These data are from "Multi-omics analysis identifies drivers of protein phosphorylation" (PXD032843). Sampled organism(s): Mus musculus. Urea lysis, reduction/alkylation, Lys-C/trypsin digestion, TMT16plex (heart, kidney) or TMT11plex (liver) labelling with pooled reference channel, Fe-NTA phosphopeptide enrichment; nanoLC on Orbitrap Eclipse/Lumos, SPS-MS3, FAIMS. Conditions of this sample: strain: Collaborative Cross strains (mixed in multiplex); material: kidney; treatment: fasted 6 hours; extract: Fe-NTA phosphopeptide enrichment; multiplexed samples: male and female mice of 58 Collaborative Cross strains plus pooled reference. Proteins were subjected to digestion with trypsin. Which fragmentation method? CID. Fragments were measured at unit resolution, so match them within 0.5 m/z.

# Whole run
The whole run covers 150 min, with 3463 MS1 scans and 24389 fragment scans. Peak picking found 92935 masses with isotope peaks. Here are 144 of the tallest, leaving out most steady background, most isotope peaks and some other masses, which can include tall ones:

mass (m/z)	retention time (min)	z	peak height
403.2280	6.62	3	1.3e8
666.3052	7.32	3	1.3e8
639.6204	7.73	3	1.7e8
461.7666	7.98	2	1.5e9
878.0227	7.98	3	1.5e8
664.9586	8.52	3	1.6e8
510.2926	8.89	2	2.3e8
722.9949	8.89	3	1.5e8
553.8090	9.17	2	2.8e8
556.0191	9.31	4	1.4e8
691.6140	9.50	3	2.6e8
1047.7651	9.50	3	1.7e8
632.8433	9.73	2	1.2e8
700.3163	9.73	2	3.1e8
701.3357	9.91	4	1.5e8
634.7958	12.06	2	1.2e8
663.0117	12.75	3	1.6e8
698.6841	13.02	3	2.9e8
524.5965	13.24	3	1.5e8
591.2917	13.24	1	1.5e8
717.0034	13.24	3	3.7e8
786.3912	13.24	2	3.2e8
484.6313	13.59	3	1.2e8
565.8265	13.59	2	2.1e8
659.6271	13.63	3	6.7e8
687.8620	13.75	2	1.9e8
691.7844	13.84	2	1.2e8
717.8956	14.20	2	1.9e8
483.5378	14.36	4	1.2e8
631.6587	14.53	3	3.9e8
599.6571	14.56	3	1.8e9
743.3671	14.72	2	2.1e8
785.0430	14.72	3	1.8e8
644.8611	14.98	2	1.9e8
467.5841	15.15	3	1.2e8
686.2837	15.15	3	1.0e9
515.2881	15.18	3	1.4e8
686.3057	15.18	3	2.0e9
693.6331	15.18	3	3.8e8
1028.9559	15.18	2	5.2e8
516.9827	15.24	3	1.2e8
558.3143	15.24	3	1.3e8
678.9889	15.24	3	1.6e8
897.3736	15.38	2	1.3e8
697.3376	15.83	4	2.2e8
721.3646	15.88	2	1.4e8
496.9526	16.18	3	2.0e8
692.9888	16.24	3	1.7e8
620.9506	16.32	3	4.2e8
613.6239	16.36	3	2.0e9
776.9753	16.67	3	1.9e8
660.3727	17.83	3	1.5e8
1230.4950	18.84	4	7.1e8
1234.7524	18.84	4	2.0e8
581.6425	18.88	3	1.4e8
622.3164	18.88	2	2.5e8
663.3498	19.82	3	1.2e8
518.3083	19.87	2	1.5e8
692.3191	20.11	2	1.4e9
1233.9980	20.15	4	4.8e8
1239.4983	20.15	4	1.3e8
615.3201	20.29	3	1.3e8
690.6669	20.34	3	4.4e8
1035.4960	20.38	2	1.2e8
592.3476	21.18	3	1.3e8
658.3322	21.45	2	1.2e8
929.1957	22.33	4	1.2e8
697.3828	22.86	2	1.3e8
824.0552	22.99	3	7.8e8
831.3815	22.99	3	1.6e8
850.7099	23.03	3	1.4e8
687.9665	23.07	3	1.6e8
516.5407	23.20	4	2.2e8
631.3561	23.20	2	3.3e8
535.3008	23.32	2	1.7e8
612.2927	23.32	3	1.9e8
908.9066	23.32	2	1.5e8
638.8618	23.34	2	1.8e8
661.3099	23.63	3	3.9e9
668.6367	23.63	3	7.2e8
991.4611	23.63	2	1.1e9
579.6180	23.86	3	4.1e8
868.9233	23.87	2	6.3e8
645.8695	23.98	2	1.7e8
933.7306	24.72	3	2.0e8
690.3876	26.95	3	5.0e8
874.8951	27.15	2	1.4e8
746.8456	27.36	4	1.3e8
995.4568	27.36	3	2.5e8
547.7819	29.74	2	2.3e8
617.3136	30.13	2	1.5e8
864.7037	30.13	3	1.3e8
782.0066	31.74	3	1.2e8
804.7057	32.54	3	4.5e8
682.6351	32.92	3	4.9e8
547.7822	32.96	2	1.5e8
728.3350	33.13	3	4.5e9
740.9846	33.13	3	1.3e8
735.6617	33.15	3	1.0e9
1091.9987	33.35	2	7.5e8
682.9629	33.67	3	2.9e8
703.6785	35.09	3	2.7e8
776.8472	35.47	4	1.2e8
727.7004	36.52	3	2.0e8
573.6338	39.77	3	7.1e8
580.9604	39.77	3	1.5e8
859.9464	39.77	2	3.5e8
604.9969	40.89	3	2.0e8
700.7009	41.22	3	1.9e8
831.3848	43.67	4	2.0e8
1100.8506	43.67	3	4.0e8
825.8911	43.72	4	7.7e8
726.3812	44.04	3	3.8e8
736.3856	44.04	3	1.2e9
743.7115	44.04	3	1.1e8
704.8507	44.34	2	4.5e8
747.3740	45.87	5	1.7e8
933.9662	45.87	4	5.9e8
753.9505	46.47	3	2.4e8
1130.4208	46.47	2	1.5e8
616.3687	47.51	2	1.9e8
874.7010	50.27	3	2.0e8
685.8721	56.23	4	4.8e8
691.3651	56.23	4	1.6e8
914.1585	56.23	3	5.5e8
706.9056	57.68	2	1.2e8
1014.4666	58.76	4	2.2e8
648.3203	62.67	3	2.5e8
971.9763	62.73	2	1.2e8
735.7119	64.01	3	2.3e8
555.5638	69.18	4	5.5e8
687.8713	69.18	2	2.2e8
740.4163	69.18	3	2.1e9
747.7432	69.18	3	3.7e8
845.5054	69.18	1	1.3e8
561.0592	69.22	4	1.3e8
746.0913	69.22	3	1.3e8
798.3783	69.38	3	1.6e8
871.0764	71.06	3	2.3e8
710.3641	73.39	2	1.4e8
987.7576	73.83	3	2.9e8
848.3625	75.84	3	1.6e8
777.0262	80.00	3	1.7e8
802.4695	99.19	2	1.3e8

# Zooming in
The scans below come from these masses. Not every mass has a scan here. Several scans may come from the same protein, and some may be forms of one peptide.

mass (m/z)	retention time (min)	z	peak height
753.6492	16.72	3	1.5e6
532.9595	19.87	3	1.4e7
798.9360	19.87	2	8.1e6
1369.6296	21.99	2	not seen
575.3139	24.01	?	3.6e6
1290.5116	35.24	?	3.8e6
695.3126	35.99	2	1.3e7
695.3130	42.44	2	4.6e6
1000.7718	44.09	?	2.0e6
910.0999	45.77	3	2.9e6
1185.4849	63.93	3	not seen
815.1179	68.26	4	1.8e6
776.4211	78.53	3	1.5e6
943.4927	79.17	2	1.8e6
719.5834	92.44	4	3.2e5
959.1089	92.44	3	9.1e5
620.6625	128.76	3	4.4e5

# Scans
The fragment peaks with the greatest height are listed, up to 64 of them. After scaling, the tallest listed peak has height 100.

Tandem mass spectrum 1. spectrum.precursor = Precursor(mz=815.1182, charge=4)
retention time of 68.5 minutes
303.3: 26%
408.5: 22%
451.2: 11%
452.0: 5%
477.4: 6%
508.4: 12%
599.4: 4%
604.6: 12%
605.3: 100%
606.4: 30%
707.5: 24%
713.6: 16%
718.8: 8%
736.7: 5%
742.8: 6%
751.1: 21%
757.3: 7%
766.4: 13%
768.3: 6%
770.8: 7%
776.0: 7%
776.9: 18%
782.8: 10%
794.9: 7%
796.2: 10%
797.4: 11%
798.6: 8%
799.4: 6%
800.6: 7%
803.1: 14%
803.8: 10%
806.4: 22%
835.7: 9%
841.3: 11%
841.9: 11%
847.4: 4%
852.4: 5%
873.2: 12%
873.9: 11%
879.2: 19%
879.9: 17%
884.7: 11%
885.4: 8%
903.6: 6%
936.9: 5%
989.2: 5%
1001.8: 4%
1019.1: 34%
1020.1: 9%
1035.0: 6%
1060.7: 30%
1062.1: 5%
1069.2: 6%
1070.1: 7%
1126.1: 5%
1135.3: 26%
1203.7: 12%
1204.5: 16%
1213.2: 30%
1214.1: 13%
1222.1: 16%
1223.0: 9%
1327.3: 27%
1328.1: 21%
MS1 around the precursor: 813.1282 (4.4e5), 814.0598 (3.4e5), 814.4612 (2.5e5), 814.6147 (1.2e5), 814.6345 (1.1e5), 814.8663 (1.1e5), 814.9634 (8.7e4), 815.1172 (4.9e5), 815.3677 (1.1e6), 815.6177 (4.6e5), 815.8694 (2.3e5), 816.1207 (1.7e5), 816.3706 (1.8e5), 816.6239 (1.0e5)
Matches: {"[TMTpro]-LDSSEMDHS[Phospho]ENEDYTMSSPLPGK[TMTpro]": "40%", "[TMTpro]-LDSS[Phospho]EMDHSENEDYTMSSPLPGK[TMTpro]": "15%", "[TMTpro]-LDS[Phospho]SEMDHSENEDYTMSSPLPGK[TMTpro]": "15%", "[TMTpro]-LDSSEMDHSENEDYTMSS[Phospho]PLPGK[TMTpro]": "10%", "another sequence or form": "20%"}
Peak assignments (top candidate):
- y3²⁺, 303.3
- y5²⁺, 408.5
- y2, 508.4
- y3, 605.3
- y3 iso1, 606.4
- b4, 707.5
- y4, 718.8
- b11-H3PO4²⁺, 766.4
- b12²⁺, 879.9
- y6-H2O, 884.7
- b14²⁺, 1019.1
- b15-H2O²⁺, 1060.7
- b16-H2O²⁺, 1126.1
- b16²⁺, 1135.3
- y9-H2O, 1203.7
- b18-H2O²⁺, 1213.2
- b20²⁺, 1327.3

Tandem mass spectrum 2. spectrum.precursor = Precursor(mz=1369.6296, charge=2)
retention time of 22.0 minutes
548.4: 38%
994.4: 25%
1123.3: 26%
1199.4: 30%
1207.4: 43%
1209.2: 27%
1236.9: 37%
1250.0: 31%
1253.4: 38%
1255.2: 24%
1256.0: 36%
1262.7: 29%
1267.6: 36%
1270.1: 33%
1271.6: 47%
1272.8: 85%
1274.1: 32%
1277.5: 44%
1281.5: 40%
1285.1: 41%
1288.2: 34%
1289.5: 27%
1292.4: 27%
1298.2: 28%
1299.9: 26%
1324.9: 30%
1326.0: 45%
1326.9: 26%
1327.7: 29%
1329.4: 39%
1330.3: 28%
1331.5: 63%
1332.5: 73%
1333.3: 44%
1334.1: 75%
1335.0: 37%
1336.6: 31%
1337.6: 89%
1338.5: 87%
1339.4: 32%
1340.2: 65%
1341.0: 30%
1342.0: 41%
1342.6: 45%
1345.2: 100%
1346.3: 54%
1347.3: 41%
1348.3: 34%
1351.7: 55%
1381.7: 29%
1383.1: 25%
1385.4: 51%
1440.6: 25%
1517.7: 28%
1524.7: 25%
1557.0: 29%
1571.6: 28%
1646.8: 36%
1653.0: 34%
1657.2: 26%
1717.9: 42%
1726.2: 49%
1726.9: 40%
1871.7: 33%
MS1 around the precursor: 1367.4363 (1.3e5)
Matches: {"[TMTpro]-AQAVS[Phospho]EEEEEEEGQSSSPK[TMTpro]": "60%", "another sequence or form": "40%"}
Peak assignments:
- y2, 548.4
- y7, 994.4
- y8, 1123.3
- y10, 1381.7
- b11-H3PO4, 1517.7
- b12-H3PO4, 1646.8

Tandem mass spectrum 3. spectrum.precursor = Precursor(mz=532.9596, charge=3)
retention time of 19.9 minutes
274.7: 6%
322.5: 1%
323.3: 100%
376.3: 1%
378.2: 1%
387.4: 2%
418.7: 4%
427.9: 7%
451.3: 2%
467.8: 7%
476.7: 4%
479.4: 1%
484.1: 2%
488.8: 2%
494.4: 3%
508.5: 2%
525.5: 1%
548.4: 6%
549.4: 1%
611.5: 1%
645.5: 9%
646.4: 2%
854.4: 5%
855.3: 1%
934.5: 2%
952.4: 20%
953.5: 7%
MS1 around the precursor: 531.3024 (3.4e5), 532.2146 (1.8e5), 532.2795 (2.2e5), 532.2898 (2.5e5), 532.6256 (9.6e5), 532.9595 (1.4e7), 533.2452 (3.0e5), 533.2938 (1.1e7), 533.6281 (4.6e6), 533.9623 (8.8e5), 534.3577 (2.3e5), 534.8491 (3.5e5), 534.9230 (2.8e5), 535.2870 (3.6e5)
Matches: {"[TMTpro]-APS[Phospho]PSQPPK[TMTpro]": "98%"}
Peak assignments:
- y2²⁺, 274.7
- y3²⁺, 323.3
- b1, 376.3
- b6-H3PO4²⁺, 427.9
- y1, 451.3
- b6-H2O²⁺, 467.8
- y2, 548.4
- y2 iso1, 549.4
- y3, 645.5
- y3 iso1, 646.4
- b6-H3PO4, 854.4
- b6-H3PO4 iso1, 855.3
- b6-H2O, 934.5
- b6, 952.4
- b6 iso1, 953.5

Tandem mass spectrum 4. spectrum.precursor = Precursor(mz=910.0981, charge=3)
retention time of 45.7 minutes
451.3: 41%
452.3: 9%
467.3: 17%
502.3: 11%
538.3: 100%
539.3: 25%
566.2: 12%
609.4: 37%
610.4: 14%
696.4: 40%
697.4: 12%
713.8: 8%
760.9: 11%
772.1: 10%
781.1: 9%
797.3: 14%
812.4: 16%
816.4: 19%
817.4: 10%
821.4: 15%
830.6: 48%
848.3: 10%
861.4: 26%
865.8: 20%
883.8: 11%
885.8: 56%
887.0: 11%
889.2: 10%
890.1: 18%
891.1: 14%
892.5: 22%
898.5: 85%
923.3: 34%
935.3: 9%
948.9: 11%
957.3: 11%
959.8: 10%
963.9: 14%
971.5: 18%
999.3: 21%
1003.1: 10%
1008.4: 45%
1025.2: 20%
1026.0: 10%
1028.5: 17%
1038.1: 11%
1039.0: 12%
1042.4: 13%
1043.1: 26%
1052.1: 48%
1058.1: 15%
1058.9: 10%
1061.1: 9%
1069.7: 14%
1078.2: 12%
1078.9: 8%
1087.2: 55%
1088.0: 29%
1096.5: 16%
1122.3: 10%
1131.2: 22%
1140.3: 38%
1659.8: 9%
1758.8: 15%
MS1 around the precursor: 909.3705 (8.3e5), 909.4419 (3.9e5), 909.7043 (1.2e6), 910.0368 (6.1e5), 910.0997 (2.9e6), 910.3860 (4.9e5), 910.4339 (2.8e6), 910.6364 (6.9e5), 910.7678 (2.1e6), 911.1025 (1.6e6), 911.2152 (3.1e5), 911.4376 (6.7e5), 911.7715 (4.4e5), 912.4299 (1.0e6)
Matches: {"[TMTpro]-SFNYSPSSS[Phospho]TSEVSSTSASK[TMTpro]": "30%", "[TMTpro]-SFNYSPSSSTS[Phospho]EVSSTSASK[TMTpro]": "25%", "[TMTpro]-SFNYS[Phospho]PSSSTSEVSSTSASK[TMTpro]": "15%", "[TMTpro]-SFNYSPSS[Phospho]STSEVSSTSASK[TMTpro]": "15%", "another sequence or form": "15%"}
Peak assignments (top candidate):
- y1, 451.3
- y1 iso1, 452.3
- y2, 538.3
- y3, 609.4
- y3 iso1, 610.4
- y4, 696.4
- y4 iso1, 697.4
- b12-H3PO4²⁺, 781.1
- y13-H2O²⁺, 812.4
- b4, 816.4
- b4 iso1, 817.4
- b13-H3PO4²⁺, 830.6
- b14²⁺, 923.3
- b15-H2O²⁺ or y16²⁺, 957.3
- y7, 971.5
- b18-H2O²⁺, 1087.2
- b18²⁺, 1096.5
- b13-H3PO4, 1659.8

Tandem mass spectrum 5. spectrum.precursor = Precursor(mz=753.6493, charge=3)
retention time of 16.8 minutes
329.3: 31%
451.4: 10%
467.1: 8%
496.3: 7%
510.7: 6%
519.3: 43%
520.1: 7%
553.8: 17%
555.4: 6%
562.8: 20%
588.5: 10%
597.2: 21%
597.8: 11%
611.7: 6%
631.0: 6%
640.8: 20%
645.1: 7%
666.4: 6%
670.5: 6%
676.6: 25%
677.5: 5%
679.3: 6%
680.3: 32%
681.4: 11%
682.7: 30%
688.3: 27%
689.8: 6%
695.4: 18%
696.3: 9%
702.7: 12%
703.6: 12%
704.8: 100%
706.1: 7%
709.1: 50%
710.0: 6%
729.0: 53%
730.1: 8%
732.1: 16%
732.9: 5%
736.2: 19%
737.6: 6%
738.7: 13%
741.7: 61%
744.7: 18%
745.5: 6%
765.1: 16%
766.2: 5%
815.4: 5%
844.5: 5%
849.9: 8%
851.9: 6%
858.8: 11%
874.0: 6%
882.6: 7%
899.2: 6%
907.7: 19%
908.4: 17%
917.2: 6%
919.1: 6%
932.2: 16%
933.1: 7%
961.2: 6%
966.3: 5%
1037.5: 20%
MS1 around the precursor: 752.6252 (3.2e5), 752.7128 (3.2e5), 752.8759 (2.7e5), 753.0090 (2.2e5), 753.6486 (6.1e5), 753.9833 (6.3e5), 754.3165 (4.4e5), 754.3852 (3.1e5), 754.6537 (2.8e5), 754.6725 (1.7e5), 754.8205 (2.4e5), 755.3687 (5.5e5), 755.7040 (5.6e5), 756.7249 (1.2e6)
Matches: {"[TMTpro]-METVSNASS[Phospho]SSNPSS[Phospho]PGR": "40%", "[TMTpro]-METVSNAS[Phospho]SSSNPSS[Phospho]PGR": "25%", "[TMTpro]-METVSNASSS[Phospho]SNPSS[Phospho]PGR": "15%", "[TMTpro]-METVSNASS[Phospho]SSNPS[Phospho]SPGR": "5%"}
Peak assignments (top candidate):
- y3, 329.3
- y4, 496.3
- y10-H3PO4²⁺ or b7²⁺, 519.3
- y11-H3PO4²⁺ or b8²⁺, 562.8
- b9-H3PO4²⁺, 597.2
- y11²⁺, 611.7
- b10-H3PO4²⁺, 640.8
- b3, 666.4
- y6, 680.3
- y6 iso1, 681.4
- b10²⁺, 689.8
- y13-H2O²⁺, 695.4
- b12-H3PO4²⁺, 741.7
- b14²⁺, 882.6
- b7, 1037.5

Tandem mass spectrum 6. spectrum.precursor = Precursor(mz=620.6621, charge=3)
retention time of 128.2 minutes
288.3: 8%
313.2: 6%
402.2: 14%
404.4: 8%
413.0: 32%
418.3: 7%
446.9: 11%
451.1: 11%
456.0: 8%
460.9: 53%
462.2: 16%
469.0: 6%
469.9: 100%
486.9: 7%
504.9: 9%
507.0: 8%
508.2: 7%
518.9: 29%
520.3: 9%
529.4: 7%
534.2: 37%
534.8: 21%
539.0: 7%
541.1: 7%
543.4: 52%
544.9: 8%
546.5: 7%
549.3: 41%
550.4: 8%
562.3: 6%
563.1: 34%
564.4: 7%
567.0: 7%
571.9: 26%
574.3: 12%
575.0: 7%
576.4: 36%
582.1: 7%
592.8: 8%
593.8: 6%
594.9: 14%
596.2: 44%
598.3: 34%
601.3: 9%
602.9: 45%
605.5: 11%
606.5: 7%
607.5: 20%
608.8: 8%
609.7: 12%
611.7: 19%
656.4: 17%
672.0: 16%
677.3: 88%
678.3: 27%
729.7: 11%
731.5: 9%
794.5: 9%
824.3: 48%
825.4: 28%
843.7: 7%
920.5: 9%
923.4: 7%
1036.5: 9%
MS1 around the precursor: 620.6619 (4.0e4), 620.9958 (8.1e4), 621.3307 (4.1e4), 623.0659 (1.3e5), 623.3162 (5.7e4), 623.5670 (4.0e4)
Matches: {"[TMTpro]-LSS[Phospho]PPGLFGAFNIR": "90%", "[TMTpro]-LS[Phospho]SPPGLFGAFNIR": "10%"}
Peak assignments (top candidate):
- y3, 402.2
- y7²⁺, 413.0
- b1, 418.3
- b7²⁺, 518.9
- b8-H3PO4²⁺, 543.4
- y10²⁺, 546.5
- y4, 549.3
- y4 iso1, 550.4
- b9-H3PO4²⁺, 571.9
- b3-H3PO4, 574.3
- y11²⁺, 594.9
- b10-H3PO4²⁺, 607.5
- b9-H2O²⁺, 611.7
- b10²⁺, 656.4
- y6, 677.3
- b11²⁺, 729.7
- b13-H3PO4²⁺, 794.5
- y7, 824.3
- b6, 923.4
- b7, 1036.5

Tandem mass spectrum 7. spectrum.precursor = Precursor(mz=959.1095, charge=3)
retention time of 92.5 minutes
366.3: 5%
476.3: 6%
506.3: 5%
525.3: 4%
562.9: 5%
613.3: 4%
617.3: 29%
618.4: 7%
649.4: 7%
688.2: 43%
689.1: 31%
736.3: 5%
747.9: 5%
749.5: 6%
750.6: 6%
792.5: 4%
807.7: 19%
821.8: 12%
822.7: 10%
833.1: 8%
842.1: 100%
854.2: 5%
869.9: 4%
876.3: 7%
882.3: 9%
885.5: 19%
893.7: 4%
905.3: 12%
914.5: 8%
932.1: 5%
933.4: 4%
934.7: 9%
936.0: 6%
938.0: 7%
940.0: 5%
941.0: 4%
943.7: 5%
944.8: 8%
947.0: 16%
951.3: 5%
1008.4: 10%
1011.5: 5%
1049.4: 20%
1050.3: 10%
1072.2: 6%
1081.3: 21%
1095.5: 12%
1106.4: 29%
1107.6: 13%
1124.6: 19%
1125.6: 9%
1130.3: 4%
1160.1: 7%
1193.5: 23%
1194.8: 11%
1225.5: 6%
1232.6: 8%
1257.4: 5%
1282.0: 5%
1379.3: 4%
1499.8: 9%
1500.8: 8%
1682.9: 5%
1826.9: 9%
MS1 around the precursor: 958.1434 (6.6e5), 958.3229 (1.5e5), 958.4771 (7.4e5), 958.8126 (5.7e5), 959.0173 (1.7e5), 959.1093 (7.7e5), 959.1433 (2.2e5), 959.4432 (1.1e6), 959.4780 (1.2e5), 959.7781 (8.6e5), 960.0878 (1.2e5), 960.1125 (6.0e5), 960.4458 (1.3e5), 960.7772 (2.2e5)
Matches: {"[TMTpro]-NVMSAFGLTDDQVSGPPS[Phospho]APTEDR": "98%"}
Peak assignments:
- y9-H3PO4²⁺, 476.3
- y9²⁺, 525.3
- y5, 617.3
- y5 iso1, 618.4
- b3, 649.4
- y6, 688.2
- b4, 736.3
- b12²⁺, 792.5
- b13-H2O²⁺, 833.1
- b13²⁺, 842.1
- y8-H3PO4, 854.2
- y16²⁺, 876.3
- b14²⁺, 885.5
- y10-H3PO4, 1008.4
- b7, 1011.5
- y9, 1049.4
- y9 iso1, 1050.3
- b19-H3PO4²⁺, 1081.3
- y11-H3PO4, 1095.5
- y10, 1106.4
- b8, 1124.6
- b8 iso1, 1125.6
- y11, 1193.5
- b13, 1682.9
- b15, 1826.9

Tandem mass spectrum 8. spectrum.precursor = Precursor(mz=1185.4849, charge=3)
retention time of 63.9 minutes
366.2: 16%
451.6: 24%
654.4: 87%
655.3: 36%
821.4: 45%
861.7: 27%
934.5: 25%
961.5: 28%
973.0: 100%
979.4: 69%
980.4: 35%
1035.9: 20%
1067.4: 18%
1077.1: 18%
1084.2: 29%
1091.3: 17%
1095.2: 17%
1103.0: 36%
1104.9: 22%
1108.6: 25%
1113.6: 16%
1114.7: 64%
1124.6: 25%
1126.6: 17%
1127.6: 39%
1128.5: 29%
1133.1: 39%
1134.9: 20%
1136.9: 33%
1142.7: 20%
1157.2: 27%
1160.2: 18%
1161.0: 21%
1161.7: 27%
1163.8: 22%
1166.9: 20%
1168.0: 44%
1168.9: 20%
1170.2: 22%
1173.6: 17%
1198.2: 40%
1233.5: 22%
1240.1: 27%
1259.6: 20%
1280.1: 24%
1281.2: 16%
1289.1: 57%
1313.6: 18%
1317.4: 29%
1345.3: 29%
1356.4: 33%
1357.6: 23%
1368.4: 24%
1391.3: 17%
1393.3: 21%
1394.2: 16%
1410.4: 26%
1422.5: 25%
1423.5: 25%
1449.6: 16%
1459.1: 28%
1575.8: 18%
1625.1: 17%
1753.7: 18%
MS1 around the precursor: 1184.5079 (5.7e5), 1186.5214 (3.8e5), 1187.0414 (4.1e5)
Matches: {"[TMTpro]-SMES[Phospho]DPEDFSDETNTETLYGTS[Phospho]PPSTPR": "50%", "[TMTpro]-S[Phospho]MESDPEDFSDETNTETLYGTS[Phospho]PPSTPR": "30%", "another sequence or form": "20%"}
Peak assignments (top candidate):
- y6, 654.4
- y6 iso1, 655.3
- y7, 821.4
- b5, 934.5
- y9-H2O, 961.5
- y9, 979.4
- y9 iso1, 980.4
- y19²⁺, 1067.4
- y10, 1142.7
- y21²⁺, 1198.2
- b20²⁺, 1317.4
- y12, 1356.4
- y12 iso1, 1357.6
- y24²⁺, 1368.4
- b9, 1422.5
- b9 iso1, 1423.5
- b12, 1753.7

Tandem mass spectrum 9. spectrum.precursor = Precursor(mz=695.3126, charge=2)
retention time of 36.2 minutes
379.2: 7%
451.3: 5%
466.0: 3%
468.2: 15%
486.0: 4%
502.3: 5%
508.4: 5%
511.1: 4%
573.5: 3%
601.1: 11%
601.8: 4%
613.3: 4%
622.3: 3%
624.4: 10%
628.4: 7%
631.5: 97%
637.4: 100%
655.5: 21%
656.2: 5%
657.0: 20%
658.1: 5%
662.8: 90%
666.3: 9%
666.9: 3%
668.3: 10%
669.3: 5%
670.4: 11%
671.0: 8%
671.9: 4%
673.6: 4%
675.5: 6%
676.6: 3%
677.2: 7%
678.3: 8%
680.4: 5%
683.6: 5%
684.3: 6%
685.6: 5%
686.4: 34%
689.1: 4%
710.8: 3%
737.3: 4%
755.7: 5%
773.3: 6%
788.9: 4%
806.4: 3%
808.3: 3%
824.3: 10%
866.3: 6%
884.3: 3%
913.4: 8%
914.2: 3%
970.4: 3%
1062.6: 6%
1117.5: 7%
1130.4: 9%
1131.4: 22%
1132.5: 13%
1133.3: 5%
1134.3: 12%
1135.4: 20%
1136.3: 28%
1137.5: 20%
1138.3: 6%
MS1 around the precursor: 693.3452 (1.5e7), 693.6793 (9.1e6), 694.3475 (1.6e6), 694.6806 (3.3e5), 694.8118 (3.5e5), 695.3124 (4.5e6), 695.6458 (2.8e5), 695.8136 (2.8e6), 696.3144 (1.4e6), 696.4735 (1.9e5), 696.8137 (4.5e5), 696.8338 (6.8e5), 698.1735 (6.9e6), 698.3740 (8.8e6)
Matches: {"[TMTpro]-YSS[Phospho]MASGFR": "55%", "[TMTpro]-YSSMAS[Phospho]GFR": "25%", "[TMTpro]-YS[Phospho]SMASGFR": "10%"}
Peak assignments (top candidate):
- y3, 379.2
- b1, 468.2
- b3-H3PO4, 624.4
- y6, 668.3
- y6 iso1, 669.3
- precursor-H2O²⁺, 686.4
- y7-H3PO4, 737.3
- y8-H3PO4, 824.3
- b6-H3PO4, 913.4
- b6-H3PO4 iso1, 914.2
- b7-H3PO4, 970.4
- b8-H3PO4, 1117.5

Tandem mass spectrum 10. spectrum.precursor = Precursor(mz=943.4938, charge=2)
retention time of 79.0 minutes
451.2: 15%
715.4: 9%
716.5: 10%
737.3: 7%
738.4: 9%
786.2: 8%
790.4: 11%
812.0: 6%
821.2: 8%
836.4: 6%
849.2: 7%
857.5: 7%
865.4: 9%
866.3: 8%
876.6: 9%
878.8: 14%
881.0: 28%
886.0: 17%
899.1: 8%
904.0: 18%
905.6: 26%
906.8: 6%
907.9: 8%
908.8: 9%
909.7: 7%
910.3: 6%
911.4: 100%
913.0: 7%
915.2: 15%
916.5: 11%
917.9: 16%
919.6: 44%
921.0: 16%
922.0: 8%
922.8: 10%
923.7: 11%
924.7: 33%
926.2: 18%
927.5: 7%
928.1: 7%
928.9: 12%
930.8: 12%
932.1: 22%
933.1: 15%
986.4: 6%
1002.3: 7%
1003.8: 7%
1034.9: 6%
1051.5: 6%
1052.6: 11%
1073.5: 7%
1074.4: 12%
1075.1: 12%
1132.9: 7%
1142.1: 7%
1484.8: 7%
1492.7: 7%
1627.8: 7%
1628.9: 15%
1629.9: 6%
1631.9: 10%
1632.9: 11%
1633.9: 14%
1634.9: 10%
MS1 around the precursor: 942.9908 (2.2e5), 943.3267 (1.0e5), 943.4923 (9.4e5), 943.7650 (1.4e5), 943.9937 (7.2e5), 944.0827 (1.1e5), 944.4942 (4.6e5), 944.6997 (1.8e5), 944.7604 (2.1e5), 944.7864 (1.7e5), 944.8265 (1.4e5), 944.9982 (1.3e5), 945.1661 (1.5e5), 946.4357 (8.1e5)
Matches: no peptide assigned

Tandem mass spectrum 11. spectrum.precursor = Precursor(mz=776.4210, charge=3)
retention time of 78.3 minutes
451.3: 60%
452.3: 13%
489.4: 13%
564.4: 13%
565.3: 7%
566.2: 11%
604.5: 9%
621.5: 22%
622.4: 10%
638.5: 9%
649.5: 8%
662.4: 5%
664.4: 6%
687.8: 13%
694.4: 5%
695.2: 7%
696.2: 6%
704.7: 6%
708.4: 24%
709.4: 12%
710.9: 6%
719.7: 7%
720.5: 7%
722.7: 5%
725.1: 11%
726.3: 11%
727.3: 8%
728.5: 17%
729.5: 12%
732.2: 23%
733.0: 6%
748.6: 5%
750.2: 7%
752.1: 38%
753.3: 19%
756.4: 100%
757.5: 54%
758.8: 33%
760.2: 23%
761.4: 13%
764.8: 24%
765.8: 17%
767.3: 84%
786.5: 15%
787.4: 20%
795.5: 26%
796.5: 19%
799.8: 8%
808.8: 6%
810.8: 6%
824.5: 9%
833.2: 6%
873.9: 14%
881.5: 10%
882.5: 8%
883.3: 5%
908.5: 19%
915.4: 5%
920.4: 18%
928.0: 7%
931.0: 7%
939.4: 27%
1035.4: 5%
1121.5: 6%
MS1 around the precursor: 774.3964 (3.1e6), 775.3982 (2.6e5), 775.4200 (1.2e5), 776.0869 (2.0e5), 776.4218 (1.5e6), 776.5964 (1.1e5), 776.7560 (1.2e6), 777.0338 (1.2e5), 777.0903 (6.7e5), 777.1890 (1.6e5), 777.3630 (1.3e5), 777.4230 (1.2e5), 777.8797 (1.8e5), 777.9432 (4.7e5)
Matches: {"[TMTpro]-PSPGIPTS[Phospho]PSNLSSGLK[TMTpro]": "85%", "[TMTpro]-PSPGIPTSPS[Phospho]NLSSGLK[TMTpro]": "10%"}
Peak assignments (top candidate):
- y1, 451.3
- y1 iso1, 452.3
- b2, 489.4
- y2, 564.4
- y2 iso1, 565.3
- y3, 621.5
- y3 iso1, 622.4
- y10-H3PO4²⁺, 638.5
- y4, 708.4
- y4 iso1, 709.4
- b5, 756.4
- b5 iso1, 757.5
- b12²⁺, 767.3
- y12²⁺, 786.5
- y5, 795.5
- y6, 908.5
- b8, 1121.5

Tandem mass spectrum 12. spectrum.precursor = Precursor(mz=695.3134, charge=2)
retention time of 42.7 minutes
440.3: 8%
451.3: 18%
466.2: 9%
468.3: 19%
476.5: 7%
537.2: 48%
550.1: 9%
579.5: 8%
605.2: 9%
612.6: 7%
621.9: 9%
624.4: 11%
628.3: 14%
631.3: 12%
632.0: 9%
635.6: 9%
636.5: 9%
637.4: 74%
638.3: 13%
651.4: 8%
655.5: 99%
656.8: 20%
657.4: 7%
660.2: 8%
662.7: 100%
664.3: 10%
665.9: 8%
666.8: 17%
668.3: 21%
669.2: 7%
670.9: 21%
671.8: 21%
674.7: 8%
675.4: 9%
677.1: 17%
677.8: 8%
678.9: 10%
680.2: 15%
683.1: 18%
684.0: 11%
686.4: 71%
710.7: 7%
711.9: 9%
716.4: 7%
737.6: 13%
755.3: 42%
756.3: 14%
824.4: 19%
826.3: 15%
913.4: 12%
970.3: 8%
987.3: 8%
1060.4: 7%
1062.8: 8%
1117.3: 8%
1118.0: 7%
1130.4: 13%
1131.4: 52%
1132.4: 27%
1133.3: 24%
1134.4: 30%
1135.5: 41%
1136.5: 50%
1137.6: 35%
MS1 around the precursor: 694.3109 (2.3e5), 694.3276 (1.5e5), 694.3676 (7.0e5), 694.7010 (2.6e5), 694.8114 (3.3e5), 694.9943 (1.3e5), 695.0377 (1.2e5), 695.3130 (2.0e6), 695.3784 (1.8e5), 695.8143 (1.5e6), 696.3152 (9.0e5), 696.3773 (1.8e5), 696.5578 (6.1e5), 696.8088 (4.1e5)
Matches: {"[TMTpro]-YS[Phospho]SMASGFR": "60%", "[TMTpro]-YSS[Phospho]MASGFR": "40%"}
Peak assignments (top candidate):
- a1, 440.3
- y4, 466.2
- b1, 468.3
- y5, 537.2
- b3-H3PO4, 624.4
- y6-NH3, 651.4
- y6, 668.3
- y6 iso1, 669.2
- precursor-H2O²⁺, 686.4
- y7, 755.3
- y7 iso1, 756.3
- y8-H3PO4, 824.4
- b5-H3PO4, 826.3
- b6-H3PO4, 913.4
- b7-H3PO4, 970.3
- b8-H3PO4, 1117.3

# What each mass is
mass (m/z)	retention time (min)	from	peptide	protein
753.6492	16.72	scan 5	[TMTpro]-METVSNASS[Phospho]SSNPSS[Phospho]PGR (site uncertain)	Pds5b
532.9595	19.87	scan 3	[TMTpro]-APS[Phospho]PSQPPK[TMTpro]	Pds5b
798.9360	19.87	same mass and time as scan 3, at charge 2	[TMTpro]-APS[Phospho]PSQPPK[TMTpro]	Pds5b
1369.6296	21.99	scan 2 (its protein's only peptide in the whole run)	[TMTpro]-AQAVS[Phospho]EEEEEEEGQSSSPK[TMTpro] (uncertain)	Ddx24, if the peptide is right (rests on one peptide)
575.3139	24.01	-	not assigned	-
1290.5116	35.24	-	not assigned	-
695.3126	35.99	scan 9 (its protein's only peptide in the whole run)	[TMTpro]-YSS[Phospho]MASGFR (site uncertain)	Pdzk1ip1 (rests on one peptide)
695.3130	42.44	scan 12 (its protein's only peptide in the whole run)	[TMTpro]-YS[Phospho]SMASGFR (site uncertain)	Pdzk1ip1 (rests on one peptide)
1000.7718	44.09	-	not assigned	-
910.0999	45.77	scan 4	[TMTpro]-SFNYSPSSS[Phospho]TSEVSSTSASK[TMTpro] (site uncertain)	Rprd2
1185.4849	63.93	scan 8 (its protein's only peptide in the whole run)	[TMTpro]-SMES[Phospho]DPEDFSDETNTETLYGTS[Phospho]PPSTPR (uncertain)	Map3k4, if the peptide is right (rests on one peptide)
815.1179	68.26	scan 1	[TMTpro]-LDSSEMDHS[Phospho]ENEDYTMSSPLPGK[TMTpro] (site uncertain)	Pds5b
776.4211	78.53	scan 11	[TMTpro]-PSPGIPTS[Phospho]PSNLSSGLK[TMTpro] (site uncertain)	Rprd2
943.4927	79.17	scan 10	not assigned	-
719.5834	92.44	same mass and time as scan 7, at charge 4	[TMTpro]-NVMSAFGLTDDQVSGPPS[Phospho]APTEDR	Tfg
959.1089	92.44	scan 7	[TMTpro]-NVMSAFGLTDDQVSGPPS[Phospho]APTEDR	Tfg
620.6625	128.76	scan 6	[TMTpro]-LSS[Phospho]PPGLFGAFNIR (site uncertain)	Rprd2

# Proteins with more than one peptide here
- Scans 1, 3 and 5: 3 peptides of Sister chromatid cohesion protein PDS5 homolog B (Pds5b, Q4VA53). These scans cover residues 1152-1169, 1174-1196 and 1379-1387 of its 1446 residues.
- Scans 4, 6 and 11: 3 peptides of Regulation of nuclear pre-mRNA domain-containing protein 2 (Rprd2, Q6NXI6). These scans cover residues 497-513, 608-627 and 925-938 of its 1469 residues.